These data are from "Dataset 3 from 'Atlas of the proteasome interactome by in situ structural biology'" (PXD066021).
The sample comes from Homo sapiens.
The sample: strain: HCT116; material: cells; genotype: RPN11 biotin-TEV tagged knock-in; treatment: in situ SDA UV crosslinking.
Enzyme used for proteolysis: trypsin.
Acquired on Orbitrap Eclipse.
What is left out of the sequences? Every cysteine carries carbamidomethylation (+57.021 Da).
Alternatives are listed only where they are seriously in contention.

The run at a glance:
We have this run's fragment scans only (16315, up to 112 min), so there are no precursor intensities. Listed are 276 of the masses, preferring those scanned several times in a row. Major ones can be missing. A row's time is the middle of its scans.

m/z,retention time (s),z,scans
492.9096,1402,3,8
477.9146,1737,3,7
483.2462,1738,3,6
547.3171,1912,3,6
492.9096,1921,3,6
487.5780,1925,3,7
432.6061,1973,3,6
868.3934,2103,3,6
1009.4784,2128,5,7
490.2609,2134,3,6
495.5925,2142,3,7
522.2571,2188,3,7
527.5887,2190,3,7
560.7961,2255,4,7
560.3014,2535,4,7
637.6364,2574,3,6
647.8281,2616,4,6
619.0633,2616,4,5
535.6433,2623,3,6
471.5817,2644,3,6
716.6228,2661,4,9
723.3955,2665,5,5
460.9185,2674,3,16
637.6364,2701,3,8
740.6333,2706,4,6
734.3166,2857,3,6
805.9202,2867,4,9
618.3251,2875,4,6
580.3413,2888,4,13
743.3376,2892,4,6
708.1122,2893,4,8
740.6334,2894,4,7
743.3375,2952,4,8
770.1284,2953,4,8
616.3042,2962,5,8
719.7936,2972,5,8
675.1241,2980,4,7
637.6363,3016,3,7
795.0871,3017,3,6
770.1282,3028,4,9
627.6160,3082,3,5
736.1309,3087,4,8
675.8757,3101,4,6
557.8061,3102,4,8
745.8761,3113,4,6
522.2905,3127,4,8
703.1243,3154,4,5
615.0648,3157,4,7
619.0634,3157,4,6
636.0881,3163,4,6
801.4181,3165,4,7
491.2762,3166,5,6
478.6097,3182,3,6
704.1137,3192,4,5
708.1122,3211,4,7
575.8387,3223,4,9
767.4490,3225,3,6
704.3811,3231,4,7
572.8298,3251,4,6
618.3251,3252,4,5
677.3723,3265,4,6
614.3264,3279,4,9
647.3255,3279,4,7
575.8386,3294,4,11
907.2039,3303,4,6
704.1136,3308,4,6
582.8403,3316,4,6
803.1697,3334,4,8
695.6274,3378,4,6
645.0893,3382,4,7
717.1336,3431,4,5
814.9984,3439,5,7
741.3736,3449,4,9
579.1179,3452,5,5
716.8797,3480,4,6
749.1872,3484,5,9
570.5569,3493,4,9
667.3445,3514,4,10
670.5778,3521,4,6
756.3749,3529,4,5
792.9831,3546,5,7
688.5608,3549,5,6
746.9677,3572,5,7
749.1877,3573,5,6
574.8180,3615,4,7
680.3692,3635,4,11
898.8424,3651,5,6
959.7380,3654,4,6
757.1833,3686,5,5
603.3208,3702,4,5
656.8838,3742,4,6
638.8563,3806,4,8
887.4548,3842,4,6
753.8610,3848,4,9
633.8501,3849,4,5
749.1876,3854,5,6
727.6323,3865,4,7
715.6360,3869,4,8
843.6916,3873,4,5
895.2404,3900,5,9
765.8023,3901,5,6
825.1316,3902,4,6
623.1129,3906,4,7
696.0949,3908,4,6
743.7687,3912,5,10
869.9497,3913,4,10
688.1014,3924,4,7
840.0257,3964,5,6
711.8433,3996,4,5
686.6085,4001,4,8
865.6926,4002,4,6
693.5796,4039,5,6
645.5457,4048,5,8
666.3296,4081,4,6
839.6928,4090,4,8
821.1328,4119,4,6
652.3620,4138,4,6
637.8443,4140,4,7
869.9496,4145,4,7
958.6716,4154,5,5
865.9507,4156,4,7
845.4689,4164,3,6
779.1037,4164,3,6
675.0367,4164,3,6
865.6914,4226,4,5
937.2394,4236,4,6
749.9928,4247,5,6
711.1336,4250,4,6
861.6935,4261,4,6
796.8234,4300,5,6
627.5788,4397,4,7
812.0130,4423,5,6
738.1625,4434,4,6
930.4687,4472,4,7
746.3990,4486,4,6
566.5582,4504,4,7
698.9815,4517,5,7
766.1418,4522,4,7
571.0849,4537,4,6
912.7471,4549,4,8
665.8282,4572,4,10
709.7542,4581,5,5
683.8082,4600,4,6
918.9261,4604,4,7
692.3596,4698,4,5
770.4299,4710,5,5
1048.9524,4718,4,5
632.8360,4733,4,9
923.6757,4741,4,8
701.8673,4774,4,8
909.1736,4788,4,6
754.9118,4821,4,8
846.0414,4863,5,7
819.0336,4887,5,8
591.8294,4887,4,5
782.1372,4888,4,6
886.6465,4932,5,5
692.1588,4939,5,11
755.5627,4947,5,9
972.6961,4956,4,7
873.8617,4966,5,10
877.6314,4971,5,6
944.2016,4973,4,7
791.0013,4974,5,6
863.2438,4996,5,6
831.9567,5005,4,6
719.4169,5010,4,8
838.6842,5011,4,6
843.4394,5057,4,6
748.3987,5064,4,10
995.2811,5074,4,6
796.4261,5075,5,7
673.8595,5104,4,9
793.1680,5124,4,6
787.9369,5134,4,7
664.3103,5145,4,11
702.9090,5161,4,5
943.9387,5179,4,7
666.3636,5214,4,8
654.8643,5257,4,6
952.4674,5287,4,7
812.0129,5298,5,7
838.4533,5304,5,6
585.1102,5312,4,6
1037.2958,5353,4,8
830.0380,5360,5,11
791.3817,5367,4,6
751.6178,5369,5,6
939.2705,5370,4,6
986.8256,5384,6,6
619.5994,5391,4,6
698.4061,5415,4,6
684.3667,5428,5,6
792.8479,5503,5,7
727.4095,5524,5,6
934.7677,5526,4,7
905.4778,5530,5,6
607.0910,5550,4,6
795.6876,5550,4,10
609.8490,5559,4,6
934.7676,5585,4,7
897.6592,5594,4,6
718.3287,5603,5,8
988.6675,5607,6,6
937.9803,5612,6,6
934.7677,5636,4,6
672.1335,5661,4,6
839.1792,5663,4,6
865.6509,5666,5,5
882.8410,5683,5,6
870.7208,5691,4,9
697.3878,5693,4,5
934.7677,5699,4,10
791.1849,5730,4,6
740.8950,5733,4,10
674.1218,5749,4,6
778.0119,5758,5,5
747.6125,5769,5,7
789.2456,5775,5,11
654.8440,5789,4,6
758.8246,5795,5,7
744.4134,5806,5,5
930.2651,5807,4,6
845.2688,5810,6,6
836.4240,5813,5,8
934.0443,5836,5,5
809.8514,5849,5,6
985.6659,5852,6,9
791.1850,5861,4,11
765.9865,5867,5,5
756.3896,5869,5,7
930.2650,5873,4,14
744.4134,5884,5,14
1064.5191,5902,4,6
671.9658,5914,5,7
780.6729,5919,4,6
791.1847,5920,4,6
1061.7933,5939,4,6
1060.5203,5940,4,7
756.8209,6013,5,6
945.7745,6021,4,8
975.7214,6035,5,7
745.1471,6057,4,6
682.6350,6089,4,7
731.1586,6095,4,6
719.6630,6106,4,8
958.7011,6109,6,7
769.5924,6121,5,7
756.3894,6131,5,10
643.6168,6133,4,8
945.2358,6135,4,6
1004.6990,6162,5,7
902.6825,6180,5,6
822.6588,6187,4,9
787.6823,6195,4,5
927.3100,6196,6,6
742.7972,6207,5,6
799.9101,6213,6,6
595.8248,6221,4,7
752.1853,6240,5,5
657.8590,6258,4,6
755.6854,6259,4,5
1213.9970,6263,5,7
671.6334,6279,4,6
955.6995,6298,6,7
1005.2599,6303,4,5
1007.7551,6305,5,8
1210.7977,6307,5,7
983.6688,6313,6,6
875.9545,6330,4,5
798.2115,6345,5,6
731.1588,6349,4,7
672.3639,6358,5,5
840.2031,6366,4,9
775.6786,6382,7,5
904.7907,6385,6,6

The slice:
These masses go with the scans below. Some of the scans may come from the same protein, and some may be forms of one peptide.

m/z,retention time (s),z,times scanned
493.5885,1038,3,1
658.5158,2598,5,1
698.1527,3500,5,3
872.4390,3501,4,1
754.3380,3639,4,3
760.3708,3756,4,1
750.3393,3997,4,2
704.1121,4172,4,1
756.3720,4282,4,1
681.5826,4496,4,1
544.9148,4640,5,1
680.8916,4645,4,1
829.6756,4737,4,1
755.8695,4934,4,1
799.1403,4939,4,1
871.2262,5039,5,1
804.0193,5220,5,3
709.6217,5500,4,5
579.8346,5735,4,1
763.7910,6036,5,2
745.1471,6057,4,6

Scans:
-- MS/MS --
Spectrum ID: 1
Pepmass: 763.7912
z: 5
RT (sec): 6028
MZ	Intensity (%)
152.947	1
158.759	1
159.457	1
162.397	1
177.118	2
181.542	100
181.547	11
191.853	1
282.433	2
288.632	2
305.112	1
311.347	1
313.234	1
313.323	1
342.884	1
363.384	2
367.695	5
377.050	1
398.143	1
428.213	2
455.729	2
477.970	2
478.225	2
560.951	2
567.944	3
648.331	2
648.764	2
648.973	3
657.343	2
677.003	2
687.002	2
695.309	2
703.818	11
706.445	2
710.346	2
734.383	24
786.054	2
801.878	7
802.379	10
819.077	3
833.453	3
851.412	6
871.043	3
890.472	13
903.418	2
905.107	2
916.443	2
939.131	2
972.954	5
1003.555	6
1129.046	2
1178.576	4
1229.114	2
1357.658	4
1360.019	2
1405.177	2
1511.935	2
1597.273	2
Leading candidate: HDLHVTSQQGSSEPVVQDLAQVVEEVIGVPQSFQK, probability 90%
From: BAG family molecular chaperone regulator 1 (BAG1, Q99933)
Peak annotations:
367.695 y6++
428.213 int QDLA
567.944 b16+++
648.973 b18+++
695.309 b13-NH3++
703.818 b13++
710.346 b20+++
734.383 y6
786.054 b22+++
801.878 b15++
802.379 b15++ isotope
819.077 b23+++
833.453 y7
851.412 b16++
890.472 y8
905.107 b25+++
972.954 b18++
1003.555 y9
1129.046 b21++
1178.576 b22++

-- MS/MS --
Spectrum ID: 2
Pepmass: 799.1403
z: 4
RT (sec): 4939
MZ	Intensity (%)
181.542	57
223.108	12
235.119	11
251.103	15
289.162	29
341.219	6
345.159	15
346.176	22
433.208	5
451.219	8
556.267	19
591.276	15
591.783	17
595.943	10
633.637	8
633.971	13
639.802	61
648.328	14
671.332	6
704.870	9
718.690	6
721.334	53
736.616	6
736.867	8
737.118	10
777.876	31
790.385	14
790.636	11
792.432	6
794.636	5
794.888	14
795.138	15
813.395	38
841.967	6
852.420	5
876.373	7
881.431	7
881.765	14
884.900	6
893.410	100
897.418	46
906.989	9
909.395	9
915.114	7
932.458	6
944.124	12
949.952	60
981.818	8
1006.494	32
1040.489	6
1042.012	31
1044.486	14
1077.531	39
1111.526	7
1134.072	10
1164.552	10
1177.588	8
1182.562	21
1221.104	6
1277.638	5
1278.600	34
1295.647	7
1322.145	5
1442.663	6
Leading candidate: YSLSTSNSSIAALLCALYPHFPAHSTDNR, probability 99%
From: Anaphase-promoting complex subunit 1 (ANAPC1, Q9H1A4)
Peak annotations:
223.108 a2
235.119 int PH
251.103 b2
289.162 y2
345.159 int LCA
346.176 b3-H2O
433.208 b4-H2O
451.219 b4
591.276 y10++
591.783 y10++ isotope
595.943 y15+++
633.637 y16+++
633.971 y16+++ isotope
639.802 y11++
671.332 y17+++
718.690 y19+++
721.334 y12++
736.616 y27++++
736.867 y27++++ isotope
737.118 y27++++ 2nd isotope
777.876 y13++
794.636 precursor-H2O++++
794.888 precursor-NH3++++
795.138 precursor-NH3++++ isotope
813.395 y14++
852.420 y23+++
881.431 y24+++
881.765 y24+++ isotope
884.900 y15-NH3++
893.410 y15++
897.418 y8
909.395 b9-H2O
915.114 y25+++
944.124 y26+++
949.952 y16++
981.818 y27+++
1006.494 y17++
1040.489 b10
1042.012 y18++
1044.486 y9
1077.531 y19++
1111.526 b11
1134.072 y20++
1164.552 b12-H2O
1177.588 y21++
1182.562 b12
1221.104 y22++
1277.638 b13-H2O
1278.600 y11
1295.647 b13

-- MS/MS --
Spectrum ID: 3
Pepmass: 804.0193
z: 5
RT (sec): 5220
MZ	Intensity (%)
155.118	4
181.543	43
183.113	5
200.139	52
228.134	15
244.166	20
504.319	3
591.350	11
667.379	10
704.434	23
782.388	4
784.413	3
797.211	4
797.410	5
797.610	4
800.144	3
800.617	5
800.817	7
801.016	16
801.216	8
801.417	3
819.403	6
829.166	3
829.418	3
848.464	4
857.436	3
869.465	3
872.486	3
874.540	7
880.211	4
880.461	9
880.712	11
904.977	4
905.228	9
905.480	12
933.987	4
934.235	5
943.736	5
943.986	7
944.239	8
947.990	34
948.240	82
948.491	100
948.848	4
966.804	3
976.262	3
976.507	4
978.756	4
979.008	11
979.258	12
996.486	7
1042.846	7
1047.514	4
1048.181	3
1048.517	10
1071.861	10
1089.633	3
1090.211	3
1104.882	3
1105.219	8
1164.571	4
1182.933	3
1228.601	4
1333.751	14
Leading candidate: NLGDVGEKETETEVLLLEHDVPHQPFSQAVLSFLPK, probability 90%
From: Exosome complex exonuclease RRP44 (DIS3, Q9Y2L1)
Peak annotations:
200.139 a2
228.134 b2
244.166 y2
504.319 y4
591.350 y5
667.379 y12++
704.434 y6
800.617 precursor-NH3^5
800.817 precursor-NH3^5 isotope
801.016 precursor-NH3^5 2nd isotope
801.216 precursor-NH3^5 3rd isotope
848.464 y15++
874.540 y8
948.848 y25+++
1048.181 b28+++
1048.517 b28+++ isotope
1071.861 b29+++
1089.633 y10
1104.882 b30+++
1105.219 b30+++ isotope
1333.751 y12

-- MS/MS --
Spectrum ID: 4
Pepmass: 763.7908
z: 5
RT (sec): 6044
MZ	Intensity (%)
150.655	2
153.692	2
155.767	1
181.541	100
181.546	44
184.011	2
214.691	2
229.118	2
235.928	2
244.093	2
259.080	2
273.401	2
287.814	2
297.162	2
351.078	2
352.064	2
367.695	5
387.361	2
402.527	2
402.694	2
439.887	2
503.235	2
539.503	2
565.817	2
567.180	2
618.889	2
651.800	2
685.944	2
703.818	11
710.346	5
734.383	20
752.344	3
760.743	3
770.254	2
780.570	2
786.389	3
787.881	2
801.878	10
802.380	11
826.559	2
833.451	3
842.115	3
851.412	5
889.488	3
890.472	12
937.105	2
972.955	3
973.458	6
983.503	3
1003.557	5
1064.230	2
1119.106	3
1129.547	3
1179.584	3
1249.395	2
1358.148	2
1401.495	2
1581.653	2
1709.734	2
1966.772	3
The same precursor as scan 1 and at about the same time. Recurring here: scan 1's b16++, b18++, b20+++, y6, y6++, y7, y8 and y9.
Leading candidate: HDLHVTSQQGSSEPVVQDLAQVVEEVIGVPQSFQK, probability 90%
From: BAG family molecular chaperone regulator 1 (BAG1, Q99933)
Peak annotations:
367.695 y6++
503.235 b4
703.818 b13++
710.346 b20+++
734.383 y6
752.344 b14++
801.878 b15++
802.380 b15++ isotope
833.451 y7
851.412 b16++
890.472 y8
972.955 b18++
973.458 b18++ isotope
1003.557 y9

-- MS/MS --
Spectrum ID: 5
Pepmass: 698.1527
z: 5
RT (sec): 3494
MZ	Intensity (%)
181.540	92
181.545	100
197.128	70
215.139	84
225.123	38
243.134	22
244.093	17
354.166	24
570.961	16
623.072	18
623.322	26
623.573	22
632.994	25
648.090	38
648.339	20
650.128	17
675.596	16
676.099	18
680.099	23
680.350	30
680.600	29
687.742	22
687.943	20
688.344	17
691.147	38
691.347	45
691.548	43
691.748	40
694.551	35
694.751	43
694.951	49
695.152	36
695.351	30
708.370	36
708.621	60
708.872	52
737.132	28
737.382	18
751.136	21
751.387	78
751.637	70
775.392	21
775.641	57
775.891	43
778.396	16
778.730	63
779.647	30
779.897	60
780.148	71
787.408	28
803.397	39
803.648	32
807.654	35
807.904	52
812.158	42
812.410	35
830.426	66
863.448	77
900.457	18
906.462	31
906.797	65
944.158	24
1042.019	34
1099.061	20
Leading candidate: ELENGNLEVGVHIADVSHFIRPGNALDQESAR, probability 90%
From: Exosome complex exonuclease RRP44 (DIS3, Q9Y2L1)
Peak annotations:
215.139 a2
225.123 b2-H2O
243.134 b2
354.166 b3-H2O
570.961 y15+++
632.994 y17+++
694.551 precursor-H2O^5
694.751 precursor-NH3^5
694.951 precursor-NH3^5 isotope
695.152 precursor-NH3^5 2nd isotope
695.351 precursor-NH3^5 3rd isotope
778.396 y21+++
787.408 y14++
830.426 y23+++
863.448 y24+++
906.462 y25+++
906.797 y25+++ isotope
944.158 y26+++
1042.019 y19++

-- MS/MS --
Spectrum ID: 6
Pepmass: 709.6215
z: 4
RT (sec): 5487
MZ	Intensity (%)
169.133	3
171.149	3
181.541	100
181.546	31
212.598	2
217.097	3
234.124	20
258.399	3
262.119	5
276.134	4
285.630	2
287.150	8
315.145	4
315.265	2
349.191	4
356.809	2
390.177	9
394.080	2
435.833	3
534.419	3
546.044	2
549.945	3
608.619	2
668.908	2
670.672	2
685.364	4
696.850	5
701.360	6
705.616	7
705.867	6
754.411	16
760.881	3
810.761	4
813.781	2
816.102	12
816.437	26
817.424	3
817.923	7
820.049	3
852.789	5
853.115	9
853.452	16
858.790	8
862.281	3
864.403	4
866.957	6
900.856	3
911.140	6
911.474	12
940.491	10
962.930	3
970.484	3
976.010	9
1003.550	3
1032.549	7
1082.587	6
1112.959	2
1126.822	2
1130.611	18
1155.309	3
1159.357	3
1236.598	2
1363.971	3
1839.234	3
Leading candidate: NFQWPVLAFVIQHHDLEGLEIAMK, probability 99%
From: E3 ubiquitin-protein ligase MYCBP2 (MYCBP2, O75592)
Peak annotations:
234.124 a2
262.119 b2
349.191 y3
390.177 b3
696.850 y12++
760.881 y13++
816.102 y21+++
816.437 y21+++ isotope
817.424 y14++
853.452 b22+++
858.790 y22+++
866.957 y15++
940.491 y16++
976.010 y17++
1003.550 y9
1032.549 y18++
1130.611 y20++

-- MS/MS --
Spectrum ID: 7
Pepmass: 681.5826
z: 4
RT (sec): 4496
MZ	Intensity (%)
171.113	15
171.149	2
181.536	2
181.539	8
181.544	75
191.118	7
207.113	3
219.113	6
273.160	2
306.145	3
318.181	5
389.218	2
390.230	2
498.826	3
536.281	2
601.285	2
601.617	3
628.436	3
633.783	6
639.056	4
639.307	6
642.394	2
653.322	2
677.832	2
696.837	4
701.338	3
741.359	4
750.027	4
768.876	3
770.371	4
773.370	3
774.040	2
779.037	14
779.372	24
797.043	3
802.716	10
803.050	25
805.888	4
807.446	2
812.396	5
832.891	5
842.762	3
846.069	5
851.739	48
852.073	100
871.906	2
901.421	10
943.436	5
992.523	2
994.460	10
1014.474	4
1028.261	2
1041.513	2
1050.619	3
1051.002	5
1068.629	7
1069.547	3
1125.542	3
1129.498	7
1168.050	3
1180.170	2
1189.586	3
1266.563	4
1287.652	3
Leading candidate: AVFASFLWHEGIVHDAMACSSFLK, probability 99%
From: E3 ubiquitin-protein ligase MYCBP2 (MYCBP2, O75592)
Peak annotations:
171.113 b2
306.145 int FAS
318.181 b3
389.218 b4
601.285 y16+++
601.617 y16+++ isotope
633.783 y11++
639.056 y22++++
639.307 y22++++ isotope
741.359 y6
750.027 y19+++
779.037 y20+++
779.372 y20+++ isotope
802.716 y21+++
803.050 y21+++ isotope
812.396 y7
832.891 y15++
851.739 y22+++
852.073 y22+++ isotope
901.421 y16++
943.436 y8
994.460 y17++
1014.474 y9
1051.002 y18++
1129.498 y10
1168.050 y20++
1266.563 y11

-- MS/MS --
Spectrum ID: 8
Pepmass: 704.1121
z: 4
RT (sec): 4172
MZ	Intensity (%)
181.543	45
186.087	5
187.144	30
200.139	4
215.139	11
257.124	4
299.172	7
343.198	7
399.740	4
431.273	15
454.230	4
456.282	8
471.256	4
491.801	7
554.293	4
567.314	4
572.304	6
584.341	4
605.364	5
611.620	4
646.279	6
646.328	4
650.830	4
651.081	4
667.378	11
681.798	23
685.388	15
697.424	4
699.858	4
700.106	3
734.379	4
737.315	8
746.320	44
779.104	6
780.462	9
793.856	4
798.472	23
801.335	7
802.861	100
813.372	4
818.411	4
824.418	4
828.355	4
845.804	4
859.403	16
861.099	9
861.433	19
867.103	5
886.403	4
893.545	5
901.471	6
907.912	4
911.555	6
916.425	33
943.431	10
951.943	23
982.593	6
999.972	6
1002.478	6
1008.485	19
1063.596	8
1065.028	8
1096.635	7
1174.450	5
Leading candidate: TIQQTLILANILEACEHMTSDQRK, probability 99%
From: Exosome complex component RRP40 (EXOSC3, Q9NQT5)
Peak annotations:
186.087 int AN
187.144 a2
215.139 b2
257.124 int QQ
299.172 int LAN
343.198 b3
431.273 y3
454.230 b4-NH3
456.282 int QTLI
471.256 b4
554.293 b5-H2O
572.304 b5
646.279 y10++
667.378 b6-H2O
681.798 y11++
685.388 b6
699.858 precursor-NH3++++
700.106 precursor-NH3++++ isotope
734.379 y6
737.315 y12-H2O++
746.320 y12++
780.462 b7-H2O
793.856 y13-H2O++
798.472 b7
802.861 y13++
824.418 y21+++
859.403 y14++
867.103 y22+++
893.545 b8-H2O
907.912 y15-NH3++
911.555 b8
916.425 y15++
943.431 y16-NH3++
951.943 y16++
982.593 b9
999.972 y17-NH3++
1002.478 y8
1008.485 y17++
1065.028 y18++
1096.635 b10

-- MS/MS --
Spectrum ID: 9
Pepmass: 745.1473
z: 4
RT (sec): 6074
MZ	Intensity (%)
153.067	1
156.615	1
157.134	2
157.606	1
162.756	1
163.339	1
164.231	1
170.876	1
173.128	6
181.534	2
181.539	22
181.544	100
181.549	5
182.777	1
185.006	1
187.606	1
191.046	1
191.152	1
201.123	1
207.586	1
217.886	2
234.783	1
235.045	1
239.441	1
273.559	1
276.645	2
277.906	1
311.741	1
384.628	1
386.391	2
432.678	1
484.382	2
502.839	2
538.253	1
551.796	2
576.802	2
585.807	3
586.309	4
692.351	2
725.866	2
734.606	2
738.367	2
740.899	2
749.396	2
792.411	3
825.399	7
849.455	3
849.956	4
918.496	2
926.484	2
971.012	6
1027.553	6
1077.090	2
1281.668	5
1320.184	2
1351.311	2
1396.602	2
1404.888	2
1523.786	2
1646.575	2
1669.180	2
Leading candidate: SLAQEALRDVLSYHIPFLVSSIEDFK, probability 90%
From: Nck-associated protein 1 (NCKAP1, Q9Y2A7)
Peak annotations:
173.128 a2
201.123 b2
538.253 y4
738.367 y6
792.411 b14++
825.399 y7
926.484 y24+++
971.012 b17++
1027.553 b18++
1077.090 b19++
1281.668 y11

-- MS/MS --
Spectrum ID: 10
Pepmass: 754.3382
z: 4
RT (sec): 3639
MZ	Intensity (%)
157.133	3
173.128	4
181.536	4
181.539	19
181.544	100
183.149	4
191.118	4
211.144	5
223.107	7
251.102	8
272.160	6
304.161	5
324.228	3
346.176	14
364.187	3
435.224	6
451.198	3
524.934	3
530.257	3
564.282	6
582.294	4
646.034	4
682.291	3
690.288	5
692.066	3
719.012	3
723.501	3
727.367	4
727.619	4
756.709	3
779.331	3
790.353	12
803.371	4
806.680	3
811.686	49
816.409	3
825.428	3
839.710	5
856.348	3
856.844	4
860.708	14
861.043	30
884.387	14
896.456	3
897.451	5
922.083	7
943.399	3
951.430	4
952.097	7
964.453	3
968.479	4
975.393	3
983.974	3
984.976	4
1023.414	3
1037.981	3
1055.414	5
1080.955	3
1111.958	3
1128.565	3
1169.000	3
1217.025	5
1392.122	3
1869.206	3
Leading candidate: YSIAFPLLCTHFM[+15.9949]SCTHELCPEER, probability 99%
From: Nck-associated protein 1 (NCKAP1, Q9Y2A7)
Peak annotations:
223.107 a2
251.102 b2
272.160 int SIA
304.161 y2
324.228 int PLL
346.176 b3-H2O
364.187 b3
435.224 b4
530.257 y4
564.282 b5-H2O
582.294 b5
690.288 y5
779.331 y18+++
803.371 y6
811.686 y19+++
856.348 y13++
856.844 y13++ isotope
860.708 y20+++
861.043 y20+++ isotope
884.387 y21+++
922.083 y22+++
943.399 y15-CH4SO++
975.393 y15++
1023.414 y16-CH4SO++
1055.414 y16++
1111.958 y17++
1217.025 y19++

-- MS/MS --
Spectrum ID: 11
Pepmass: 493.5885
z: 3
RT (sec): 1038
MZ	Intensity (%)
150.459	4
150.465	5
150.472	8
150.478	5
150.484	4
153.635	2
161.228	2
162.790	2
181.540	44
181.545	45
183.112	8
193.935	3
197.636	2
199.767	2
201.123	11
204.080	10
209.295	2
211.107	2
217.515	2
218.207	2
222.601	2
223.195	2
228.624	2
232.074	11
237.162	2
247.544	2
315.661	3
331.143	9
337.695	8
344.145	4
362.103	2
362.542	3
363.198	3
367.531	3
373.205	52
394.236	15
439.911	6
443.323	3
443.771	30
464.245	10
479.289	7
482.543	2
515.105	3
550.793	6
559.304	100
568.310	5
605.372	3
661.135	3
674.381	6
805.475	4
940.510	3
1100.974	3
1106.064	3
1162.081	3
Leading candidate: unknown

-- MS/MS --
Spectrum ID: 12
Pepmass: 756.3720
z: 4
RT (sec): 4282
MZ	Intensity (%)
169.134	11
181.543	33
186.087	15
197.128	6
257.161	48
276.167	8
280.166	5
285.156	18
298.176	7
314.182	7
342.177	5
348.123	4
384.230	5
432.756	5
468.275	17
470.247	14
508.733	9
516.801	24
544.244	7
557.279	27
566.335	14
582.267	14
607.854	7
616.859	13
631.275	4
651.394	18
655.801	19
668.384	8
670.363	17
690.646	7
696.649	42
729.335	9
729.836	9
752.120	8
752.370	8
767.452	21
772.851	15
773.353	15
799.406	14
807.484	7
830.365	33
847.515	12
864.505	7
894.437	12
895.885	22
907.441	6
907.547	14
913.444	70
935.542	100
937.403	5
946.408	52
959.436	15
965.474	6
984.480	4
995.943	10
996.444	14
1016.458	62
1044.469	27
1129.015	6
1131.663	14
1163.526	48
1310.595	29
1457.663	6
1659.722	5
Leading candidate: AGGVGGLRVPAPVTMDSFFFGCELSGHTR, probability 99%
From: Nucleoplasmin-3 (NPM3, O75607)
Peak annotations:
169.134 int VP-CO
186.087 b3
197.128 int VP
257.161 a4
276.167 y2
280.166 int PVT-H2O
285.156 b4
298.176 int PVT
314.182 a5
342.177 b5
348.123 int TMD
384.230 b9++
432.756 b10++
468.275 b11++
470.247 y4
508.733 y9++
516.801 b12++
544.244 int PVTMD
557.279 y5
566.335 b13++
582.267 y10++
607.854 b14-H2O++
616.859 b14++
631.275 y16+++
655.801 y11++
668.384 b8
670.363 y6
696.649 y18+++
729.335 y12++
729.836 y12++ isotope
752.120 precursor-NH3++++
752.370 precursor-NH3++++ isotope
767.452 b9
772.851 y13++
773.353 y13++ isotope
799.406 y7
830.365 y14++
864.505 b10
894.437 y24+++
895.885 y15++
907.547 a11
913.444 y25+++
935.542 b11
937.403 y16-H2O++
946.408 y16++
959.436 y8
965.474 y27+++
984.480 y28+++
995.943 y17++
996.444 y17++ isotope
1016.458 y9
1044.469 y18++
1131.663 b13
1163.526 y10
1310.595 y11
1457.663 y12
1659.722 y14

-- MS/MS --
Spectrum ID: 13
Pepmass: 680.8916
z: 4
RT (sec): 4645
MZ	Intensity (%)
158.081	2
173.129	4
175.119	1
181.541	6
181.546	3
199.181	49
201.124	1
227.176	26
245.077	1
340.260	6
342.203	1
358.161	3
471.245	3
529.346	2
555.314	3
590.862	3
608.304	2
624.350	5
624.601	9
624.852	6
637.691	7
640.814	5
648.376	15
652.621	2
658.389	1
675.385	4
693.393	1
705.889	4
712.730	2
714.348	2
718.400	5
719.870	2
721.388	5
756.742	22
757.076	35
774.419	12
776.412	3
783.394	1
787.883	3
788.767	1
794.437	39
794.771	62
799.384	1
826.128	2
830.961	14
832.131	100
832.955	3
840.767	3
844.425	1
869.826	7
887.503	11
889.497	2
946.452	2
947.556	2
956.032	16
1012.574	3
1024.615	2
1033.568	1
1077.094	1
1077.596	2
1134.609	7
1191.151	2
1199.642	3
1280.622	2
Leading candidate: LIILDEIHLLHDDRGPVLEALVAR, probability 99%
From: U5 small nuclear ribonucleoprotein 200 kDa helicase (SNRNP200, O75643)
Peak annotations:
175.119 y1
199.181 a2
227.176 b2
245.077 int DE
340.260 b3
342.203 int ILD
358.161 int LDE
471.245 int ILDE
529.346 y5
590.862 y11++
624.350 y22++++
624.601 y22++++ isotope
624.852 y22++++ 2nd isotope
637.691 y17+++
648.376 y12++
652.621 y23++++
658.389 y6
675.385 y18+++
705.889 y13++
718.400 y19+++
756.742 y20+++
757.076 y20+++ isotope
774.419 y14++
794.437 y21+++
794.771 y21+++ isotope
830.961 y15++
832.131 y22+++
869.826 y23+++
887.503 y16++
947.556 b8
956.032 y17++
1012.574 y18++
1024.615 y10
1077.094 y19++
1077.596 y19++ isotope
1134.609 y20++
1191.151 y21++

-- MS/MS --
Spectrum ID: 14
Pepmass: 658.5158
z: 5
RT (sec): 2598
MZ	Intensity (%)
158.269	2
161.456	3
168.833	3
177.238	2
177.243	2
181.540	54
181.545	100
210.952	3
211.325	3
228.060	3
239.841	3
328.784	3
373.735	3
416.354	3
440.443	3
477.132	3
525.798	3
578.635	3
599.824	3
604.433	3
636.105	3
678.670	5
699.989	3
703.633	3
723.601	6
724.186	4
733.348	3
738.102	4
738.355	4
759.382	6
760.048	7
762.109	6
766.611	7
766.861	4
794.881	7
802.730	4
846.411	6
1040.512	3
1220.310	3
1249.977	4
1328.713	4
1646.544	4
Leading candidate: no reliable match

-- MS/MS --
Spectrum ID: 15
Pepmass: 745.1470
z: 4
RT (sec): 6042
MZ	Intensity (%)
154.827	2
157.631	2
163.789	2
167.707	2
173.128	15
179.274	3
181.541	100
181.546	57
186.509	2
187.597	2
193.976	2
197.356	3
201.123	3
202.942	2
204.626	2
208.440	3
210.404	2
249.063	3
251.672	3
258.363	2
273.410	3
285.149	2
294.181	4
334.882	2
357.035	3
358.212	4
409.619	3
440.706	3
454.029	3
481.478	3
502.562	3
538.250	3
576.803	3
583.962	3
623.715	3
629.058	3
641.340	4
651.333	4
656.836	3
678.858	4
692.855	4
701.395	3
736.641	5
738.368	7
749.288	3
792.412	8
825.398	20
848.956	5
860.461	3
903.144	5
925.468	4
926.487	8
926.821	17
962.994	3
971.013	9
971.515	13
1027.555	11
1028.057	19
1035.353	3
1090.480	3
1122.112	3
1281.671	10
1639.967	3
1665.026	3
The same precursor as scan 9. Shared peaks include that scan's b14++, b17++, b18++, y4, y6, y7, y11 and y24+++.
Leading candidate: SLAQEALRDVLSYHIPFLVSSIEDFK, probability 90%
From: Nck-associated protein 1 (NCKAP1, Q9Y2A7)
Peak annotations:
173.128 a2
201.123 b2
294.181 y2
358.212 int IPF
538.250 y4
641.340 y11++
651.333 y5
738.368 y6
792.412 b14++
825.398 y7
848.956 b15++
926.487 y24+++
926.821 y24+++ isotope
971.013 b17++
971.515 b17++ isotope
1027.555 b18++
1028.057 b18++ isotope
1281.671 y11

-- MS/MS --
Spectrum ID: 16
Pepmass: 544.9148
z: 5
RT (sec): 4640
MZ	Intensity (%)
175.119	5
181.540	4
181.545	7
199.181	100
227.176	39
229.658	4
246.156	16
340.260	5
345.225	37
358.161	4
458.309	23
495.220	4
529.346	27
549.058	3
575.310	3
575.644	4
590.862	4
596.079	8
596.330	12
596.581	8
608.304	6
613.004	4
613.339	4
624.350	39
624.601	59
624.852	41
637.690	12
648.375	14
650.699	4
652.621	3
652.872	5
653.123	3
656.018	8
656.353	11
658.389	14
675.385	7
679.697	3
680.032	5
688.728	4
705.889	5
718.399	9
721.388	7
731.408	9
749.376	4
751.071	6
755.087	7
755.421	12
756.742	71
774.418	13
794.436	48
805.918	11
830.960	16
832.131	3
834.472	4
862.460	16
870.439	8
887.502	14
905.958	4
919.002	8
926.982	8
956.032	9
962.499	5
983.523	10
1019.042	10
Same neutral mass as scan 13, at another charge and at about the same time. The peaks in common include scan 13's y16++, y17++, y17+++, y18+++, y19+++, y20+++, y21+++ and y22+++.
Leading candidate: LIILDEIHLLHDDRGPVLEALVAR, probability 99%
From: U5 small nuclear ribonucleoprotein 200 kDa helicase (SNRNP200, O75643)
Peak annotations:
175.119 y1
199.181 a2
227.176 b2
229.658 y4++
246.156 y2
340.260 b3
345.225 y3
358.161 int LDE
458.309 y4
495.220 int DEIH
529.346 y5
590.862 y11++
637.690 y17+++
648.375 y12++
650.699 b17+++
658.389 y6
675.385 y18+++
705.889 y13++
718.399 y19+++
731.408 b19+++
755.087 b20+++
755.421 b20+++ isotope
756.742 y20+++
774.418 y14++
794.436 y21+++
830.960 y15++
832.131 y22+++
887.502 y16++
956.032 y17++

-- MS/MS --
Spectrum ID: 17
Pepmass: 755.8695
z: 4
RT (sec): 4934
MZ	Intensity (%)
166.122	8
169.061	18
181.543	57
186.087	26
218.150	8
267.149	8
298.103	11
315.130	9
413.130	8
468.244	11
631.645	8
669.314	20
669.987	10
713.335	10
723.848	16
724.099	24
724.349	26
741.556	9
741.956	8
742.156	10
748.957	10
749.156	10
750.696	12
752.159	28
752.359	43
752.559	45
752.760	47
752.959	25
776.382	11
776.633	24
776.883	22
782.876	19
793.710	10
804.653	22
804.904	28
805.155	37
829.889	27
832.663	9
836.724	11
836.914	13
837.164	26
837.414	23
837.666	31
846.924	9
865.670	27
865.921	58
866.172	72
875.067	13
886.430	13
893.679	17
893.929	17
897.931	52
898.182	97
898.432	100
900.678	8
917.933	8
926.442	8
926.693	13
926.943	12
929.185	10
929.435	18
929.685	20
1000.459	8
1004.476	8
Leading candidate: FFMPAWNLEIIGTYAQTEMGHGTHLR, probability 60%
From: Isoform 2 of Peroxisomal acyl-coenzyme A oxidase 1 (ACOX1, Q15067-2) (or a close relative), if the peptide is right
Peak annotations:
267.149 a2
669.314 y12++
829.889 y15++
886.430 y16++

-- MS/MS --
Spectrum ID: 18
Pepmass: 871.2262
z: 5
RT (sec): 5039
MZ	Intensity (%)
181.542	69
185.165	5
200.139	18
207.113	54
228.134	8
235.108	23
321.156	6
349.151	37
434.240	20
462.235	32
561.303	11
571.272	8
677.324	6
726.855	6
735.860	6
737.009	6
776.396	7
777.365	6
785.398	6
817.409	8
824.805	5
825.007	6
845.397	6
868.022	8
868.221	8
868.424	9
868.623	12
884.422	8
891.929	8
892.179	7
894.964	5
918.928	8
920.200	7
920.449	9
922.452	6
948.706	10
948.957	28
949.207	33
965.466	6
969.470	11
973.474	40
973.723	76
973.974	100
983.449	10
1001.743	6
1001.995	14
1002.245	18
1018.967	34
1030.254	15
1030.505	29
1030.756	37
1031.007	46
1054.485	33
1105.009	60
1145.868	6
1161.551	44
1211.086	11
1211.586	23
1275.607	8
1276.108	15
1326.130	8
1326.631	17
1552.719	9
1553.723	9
Leading candidate: SFNIVDIKPANMEELTEVITAAEFHPHQCNVFVYSSSK, probability 99%
From: Serine/threonine-protein phosphatase 2A 55 kDa regulatory subunit B delta isoform (PPP2R2D, Q66LE6)
Peak annotations:
207.113 a2
235.108 b2
321.156 a3
349.151 b3
434.240 a4
462.235 b4
561.303 b5
571.272 y5
737.009 y19+++
817.409 y7
845.397 y14++
884.422 y23+++
918.928 y15++
983.449 y16++
1018.967 y17++
1054.485 y18++
1105.009 y19++
1145.868 y30+++
1161.551 y20++
1211.086 y21++
1211.586 y21++ isotope
1275.607 y22++
1276.108 y22++ isotope
1326.130 y23++
1326.631 y23++ isotope
1552.719 y13
1553.723 y13 isotope

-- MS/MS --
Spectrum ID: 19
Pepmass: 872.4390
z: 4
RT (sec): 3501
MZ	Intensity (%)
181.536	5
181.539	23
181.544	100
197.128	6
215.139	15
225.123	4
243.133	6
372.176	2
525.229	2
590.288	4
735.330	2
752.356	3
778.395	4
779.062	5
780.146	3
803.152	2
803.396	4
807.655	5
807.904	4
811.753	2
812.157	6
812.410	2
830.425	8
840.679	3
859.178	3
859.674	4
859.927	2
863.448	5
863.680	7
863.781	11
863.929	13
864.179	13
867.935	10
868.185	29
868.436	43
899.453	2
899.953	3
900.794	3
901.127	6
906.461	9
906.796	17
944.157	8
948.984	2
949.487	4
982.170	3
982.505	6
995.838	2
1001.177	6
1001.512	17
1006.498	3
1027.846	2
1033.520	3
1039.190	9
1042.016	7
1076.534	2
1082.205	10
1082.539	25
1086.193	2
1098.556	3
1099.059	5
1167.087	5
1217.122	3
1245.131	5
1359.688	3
The same neutral mass as scan 5, in a different charge state and at about the same time. Shared peaks include that scan's b2, y19++, y21+++, y23+++, y24+++, y25+++ and y26+++.
Leading candidate: ELENGNLEVGVHIADVSHFIRPGNALDQESAR, probability 90%
From: Exosome complex exonuclease RRP44 (DIS3, Q9Y2L1)
Peak annotations:
215.139 a2
225.123 b2-H2O
243.133 b2
372.176 b3
525.229 b5-H2O
590.288 y5
752.356 b7-H2O
778.395 y21+++
830.425 y23+++
863.448 y24+++
863.781 y24+++ isotope
867.935 precursor-H2O++++
868.185 precursor-NH3++++
868.436 precursor-NH3++++ isotope
899.453 y16++
899.953 y16++ isotope
906.461 y25+++
906.796 y25+++ isotope
944.157 y26+++
948.984 y17++
949.487 y17++ isotope
982.170 y27+++
982.505 y27+++ isotope
1001.177 y28+++
1001.512 y28+++ isotope
1006.498 y18++
1039.190 y29+++
1042.016 y19++
1082.205 y30+++
1082.539 y30+++ isotope
1098.556 y20++
1099.059 y20++ isotope
1167.087 y21++
1245.131 y23++

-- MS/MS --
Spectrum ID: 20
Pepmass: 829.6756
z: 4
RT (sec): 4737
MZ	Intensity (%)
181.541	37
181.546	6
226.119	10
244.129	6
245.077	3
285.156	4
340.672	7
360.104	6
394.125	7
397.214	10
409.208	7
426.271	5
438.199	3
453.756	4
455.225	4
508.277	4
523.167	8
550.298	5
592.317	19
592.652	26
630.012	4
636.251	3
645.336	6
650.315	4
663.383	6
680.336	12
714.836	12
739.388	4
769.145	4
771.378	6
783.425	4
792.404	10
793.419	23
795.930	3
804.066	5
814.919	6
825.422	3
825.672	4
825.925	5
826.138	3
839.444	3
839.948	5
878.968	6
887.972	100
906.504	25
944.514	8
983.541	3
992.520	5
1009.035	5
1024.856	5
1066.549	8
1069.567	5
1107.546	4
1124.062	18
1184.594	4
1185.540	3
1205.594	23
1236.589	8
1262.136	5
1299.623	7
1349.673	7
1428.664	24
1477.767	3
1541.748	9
Leading candidate: DKPNPQLIYDDEIPSLKIEDTVFHVFDK, probability 99%
From: Exosome complex exonuclease RRP44 (DIS3, Q9Y2L1)
Peak annotations:
226.119 b2-H2O
244.129 b2
245.077 int DE
340.672 b6++
360.104 int DDE
394.125 int YDD
397.214 b7++
409.208 y3
426.271 int PSLK
438.199 b4-NH3
453.756 b8++
455.225 b4
508.277 y4
523.167 int YDDE
550.298 int PNPQL
592.317 y15+++
592.652 y15+++ isotope
630.012 y16+++
645.336 y5
650.315 b11++
663.383 int PNPQLI
680.336 b6
714.836 b12++
739.388 y12++
771.378 b13++
792.404 y6
793.419 b7
795.930 y13++
804.066 y20+++
825.422 precursor-NH3++++
825.672 precursor-NH3++++ isotope
825.925 precursor-NH3++++ 2nd isotope
839.444 y14++
839.948 y14++ isotope
878.968 y15-H2O++
887.972 y15++
906.504 b8
944.514 y16++
992.520 y8
1009.035 y17++
1024.856 y26+++
1066.549 y18++
1069.567 b9
1107.546 y9
1124.062 y19++
1184.594 b10
1205.594 y20++
1236.589 y10
1262.136 y21++
1299.623 b11
1349.673 y11
1428.664 b12
1477.767 y12
1541.748 b13

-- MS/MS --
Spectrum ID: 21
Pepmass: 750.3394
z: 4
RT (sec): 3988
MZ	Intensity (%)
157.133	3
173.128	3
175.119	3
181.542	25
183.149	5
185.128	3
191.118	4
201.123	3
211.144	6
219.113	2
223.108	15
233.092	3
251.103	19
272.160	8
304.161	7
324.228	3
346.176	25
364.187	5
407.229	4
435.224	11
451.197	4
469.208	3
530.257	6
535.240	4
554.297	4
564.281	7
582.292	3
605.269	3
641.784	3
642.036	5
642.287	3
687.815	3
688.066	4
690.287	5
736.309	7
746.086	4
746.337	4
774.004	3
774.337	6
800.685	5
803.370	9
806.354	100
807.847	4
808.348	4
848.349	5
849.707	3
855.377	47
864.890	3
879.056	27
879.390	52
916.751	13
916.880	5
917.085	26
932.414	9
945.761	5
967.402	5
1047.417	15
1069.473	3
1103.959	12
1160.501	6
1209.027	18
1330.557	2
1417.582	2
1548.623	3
Relative to scan 10, the neutral mass is about 16.00 Da lighter. The peaks in common include that scan's b2, b3, b4, b5, y2, y4, y5 and y6. Shifted by that mass, divided by the ion's charge: that scan's y13++ to 848.349, y15++ to 967.402, y16++ to 1047.417, y17++ to 1103.959, y18+++ to 774.004.
Leading candidate: YSIAFPLLCTHFMSCTHELCPEER, probability 99%
From: Nck-associated protein 1 (NCKAP1, Q9Y2A7)
Peak annotations:
157.133 int IA-CO
173.128 int SI-CO
175.119 y1
183.149 int PL-CO
185.128 int IA
191.118 int AF-CO
201.123 int SI
211.144 int PL
219.113 int AF
223.108 a2
233.092 b2-H2O
251.103 b2
272.160 int SIA
304.161 y2
324.228 int PLL
346.176 b3-H2O
364.187 b3
407.229 a4
435.224 b4
530.257 y4
535.240 y8++
554.297 a5
564.281 b5-H2O
582.292 b5
687.815 y22++++
688.066 y22++++ isotope
690.287 y5
736.309 y17+++
746.086 precursor-NH3++++
746.337 precursor-NH3++++ isotope
774.004 y18+++
774.337 y18+++ isotope
803.370 y6
806.354 y19+++
848.349 y13++
855.377 y20+++
879.056 y21+++
879.390 y21+++ isotope
916.751 y22+++
916.880 y14++
917.085 y22+++ isotope
932.414 y7
945.761 y23+++
967.402 y15++
1047.417 y16++
1069.473 y8
1103.959 y17++
1160.501 y18++
1209.027 y19++
1330.557 y10
1417.582 y11
1548.623 y12

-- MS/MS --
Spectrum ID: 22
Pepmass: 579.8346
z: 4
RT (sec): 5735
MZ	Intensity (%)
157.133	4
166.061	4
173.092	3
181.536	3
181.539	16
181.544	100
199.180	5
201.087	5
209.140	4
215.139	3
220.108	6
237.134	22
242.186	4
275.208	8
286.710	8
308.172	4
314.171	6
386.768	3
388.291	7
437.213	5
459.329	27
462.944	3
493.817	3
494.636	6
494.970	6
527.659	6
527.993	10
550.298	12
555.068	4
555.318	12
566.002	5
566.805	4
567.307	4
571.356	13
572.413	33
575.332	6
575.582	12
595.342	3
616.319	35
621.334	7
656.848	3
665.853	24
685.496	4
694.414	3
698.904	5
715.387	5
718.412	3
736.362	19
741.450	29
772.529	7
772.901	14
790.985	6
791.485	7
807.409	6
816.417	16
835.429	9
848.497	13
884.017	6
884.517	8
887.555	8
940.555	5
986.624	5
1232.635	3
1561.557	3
Leading candidate: VHAELADVLT[-18.0106]EAVVDSILAIKK, probability 60%; VHAELADVLTE[-18.0106]AVVDSILAIKK, probability 25%
Positional isomers that this scan does not fully resolve.
From: T-complex protein 1 subunit zeta (CCT6A, P40227)
Peak annotations (best match):
173.092 int AE-CO
201.087 int AE
209.140 a2
237.134 b2
242.186 int IK
275.208 y2
286.710 y5++
308.172 b3
314.171 int AEL
386.768 y7++
388.291 y3
437.213 b4
459.329 y4
493.817 y9++
494.636 y14+++
494.970 y14+++ isotope
527.659 y15+++
527.993 y15+++ isotope
550.298 b5
555.068 y21++++
566.002 y16+++
572.413 y5
575.332 precursor-H2O++++
575.582 precursor-NH3++++
616.319 b12++
621.334 b6
656.848 b13-H2O++
665.853 b13++
685.496 y6
715.387 b14++
736.362 b7
741.450 y14++
772.529 y7
772.901 b15++
790.985 y15++
791.485 y15++ isotope
807.409 b16-H2O++
816.417 b16++
835.429 b8
848.497 y16++
884.017 y17++
884.517 y17++ isotope
887.555 y8
940.555 y18++
986.624 y9

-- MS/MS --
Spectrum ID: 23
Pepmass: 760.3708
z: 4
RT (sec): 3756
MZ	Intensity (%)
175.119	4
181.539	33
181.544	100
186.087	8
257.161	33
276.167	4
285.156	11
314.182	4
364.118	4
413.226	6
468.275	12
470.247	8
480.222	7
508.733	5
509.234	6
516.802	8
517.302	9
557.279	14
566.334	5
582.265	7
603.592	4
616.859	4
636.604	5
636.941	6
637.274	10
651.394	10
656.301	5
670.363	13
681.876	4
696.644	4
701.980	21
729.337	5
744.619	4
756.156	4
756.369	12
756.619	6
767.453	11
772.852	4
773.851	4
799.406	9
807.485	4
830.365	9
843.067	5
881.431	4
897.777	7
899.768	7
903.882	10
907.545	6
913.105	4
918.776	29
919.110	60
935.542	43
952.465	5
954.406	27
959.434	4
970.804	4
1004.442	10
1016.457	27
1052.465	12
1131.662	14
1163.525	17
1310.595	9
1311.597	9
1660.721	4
Relative to scan 12, the neutral mass is about 16.00 Da heavier. The peaks in common include that scan's y9, y9++, y10, y10++, y11, y12++, y13++ and y14++. Shifted by that mass, divided by the ion's charge: that scan's y15++ to 903.882, y16++ to 954.406, y16+++ to 636.604, y18++ to 1052.465, y18+++ to 701.980.
Leading candidate: AGGVGGLRVPAPVTM[+15.9949]DSFFFGCELSGHTR, probability 99%
From: Nucleoplasmin-3 (NPM3, O75607)
Peak annotations:
175.119 y1
186.087 b3
257.161 a4
276.167 y2
285.156 b4
364.118 int TM[+15.9949]D
413.226 y3
468.275 b11++
470.247 y4
480.222 y8++
508.733 y9++
509.234 y9++ isotope
516.802 b12++
517.302 b12++ isotope
557.279 y5
566.334 b13++
582.265 y10++
616.859 b14++
636.604 y16+++
636.941 y16+++ isotope
637.274 y16+++ 2nd isotope
670.363 y6
701.980 y18+++
729.337 y12++
767.453 b9
772.852 y13++
799.406 y7
830.365 y14++
843.067 y22+++
899.768 y24+++
903.882 y15++
907.545 a11
918.776 y25+++
919.110 y25+++ isotope
935.542 b11
954.406 y16++
959.434 y8
970.804 y27+++
1016.457 y9
1052.465 y18++
1131.662 b13
1163.525 y10
1310.595 y11
1311.597 y11 isotope

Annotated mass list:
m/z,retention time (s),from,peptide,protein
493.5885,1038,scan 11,unknown,-
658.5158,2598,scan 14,unknown,-
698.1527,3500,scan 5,ELENGNLEVGVHIADVSHFIRPGNALDQESAR,DIS3
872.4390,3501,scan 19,ELENGNLEVGVHIADVSHFIRPGNALDQESAR,DIS3
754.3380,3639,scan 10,YSIAFPLLCTHFM[+15.9949]SCTHELCPEER,NCKAP1
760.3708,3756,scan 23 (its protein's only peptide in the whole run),AGGVGGLRVPAPVTM[+15.9949]DSFFFGCELSGHTR,NPM3 (rests on one peptide)
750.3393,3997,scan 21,YSIAFPLLCTHFMSCTHELCPEER,NCKAP1
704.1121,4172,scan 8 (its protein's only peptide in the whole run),TIQQTLILANILEACEHMTSDQRK,EXOSC3 (rests on one peptide)
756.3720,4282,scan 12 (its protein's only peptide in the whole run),AGGVGGLRVPAPVTMDSFFFGCELSGHTR,NPM3 (rests on one peptide)
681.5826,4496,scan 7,AVFASFLWHEGIVHDAMACSSFLK,MYCBP2
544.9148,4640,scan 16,LIILDEIHLLHDDRGPVLEALVAR,SNRNP200
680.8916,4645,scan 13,LIILDEIHLLHDDRGPVLEALVAR,SNRNP200
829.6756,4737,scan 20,DKPNPQLIYDDEIPSLKIEDTVFHVFDK,DIS3
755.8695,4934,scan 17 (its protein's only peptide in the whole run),FFMPAWNLEIIGTYAQTEMGHGTHLR (uncertain),"ACOX1 (or a close relative), if the peptide is right (rests on one peptide)"
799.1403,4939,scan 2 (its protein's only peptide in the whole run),YSLSTSNSSIAALLCALYPHFPAHSTDNR,ANAPC1 (rests on one peptide)
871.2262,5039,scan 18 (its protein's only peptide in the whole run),SFNIVDIKPANMEELTEVITAAEFHPHQCNVFVYSSSK,PPP2R2D (rests on one peptide)
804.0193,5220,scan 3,NLGDVGEKETETEVLLLEHDVPHQPFSQAVLSFLPK,DIS3
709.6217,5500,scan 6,NFQWPVLAFVIQHHDLEGLEIAMK,MYCBP2
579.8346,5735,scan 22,VHAELADVLT[-18.0106]EAVVDSILAIKK (site uncertain),CCT6A
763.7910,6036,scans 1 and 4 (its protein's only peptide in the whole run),HDLHVTSQQGSSEPVVQDLAQVVEEVIGVPQSFQK,BAG1 (rests on one peptide)
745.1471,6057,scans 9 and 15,SLAQEALRDVLSYHIPFLVSSIEDFK,NCKAP1

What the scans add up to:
- Scans 3, 5, 19 and 20: 3 peptides of Exosome complex exonuclease RRP44 (DIS3, Q9Y2L1). These scans cover residues 419-454, 494-525 and 879-906 of its 958 residues.
- Scans 6 and 7: 2 peptides of E3 ubiquitin-protein ligase MYCBP2 (MYCBP2, O75592). These scans cover residues 3033-3056 and 3538-3561 of its 4678 residues.
- Scans 9, 10, 15 and 21: 2 peptides of Nck-associated protein 1 (NCKAP1, Q9Y2A7). These scans cover residues 565-588 and 918-943 of its 1128 residues.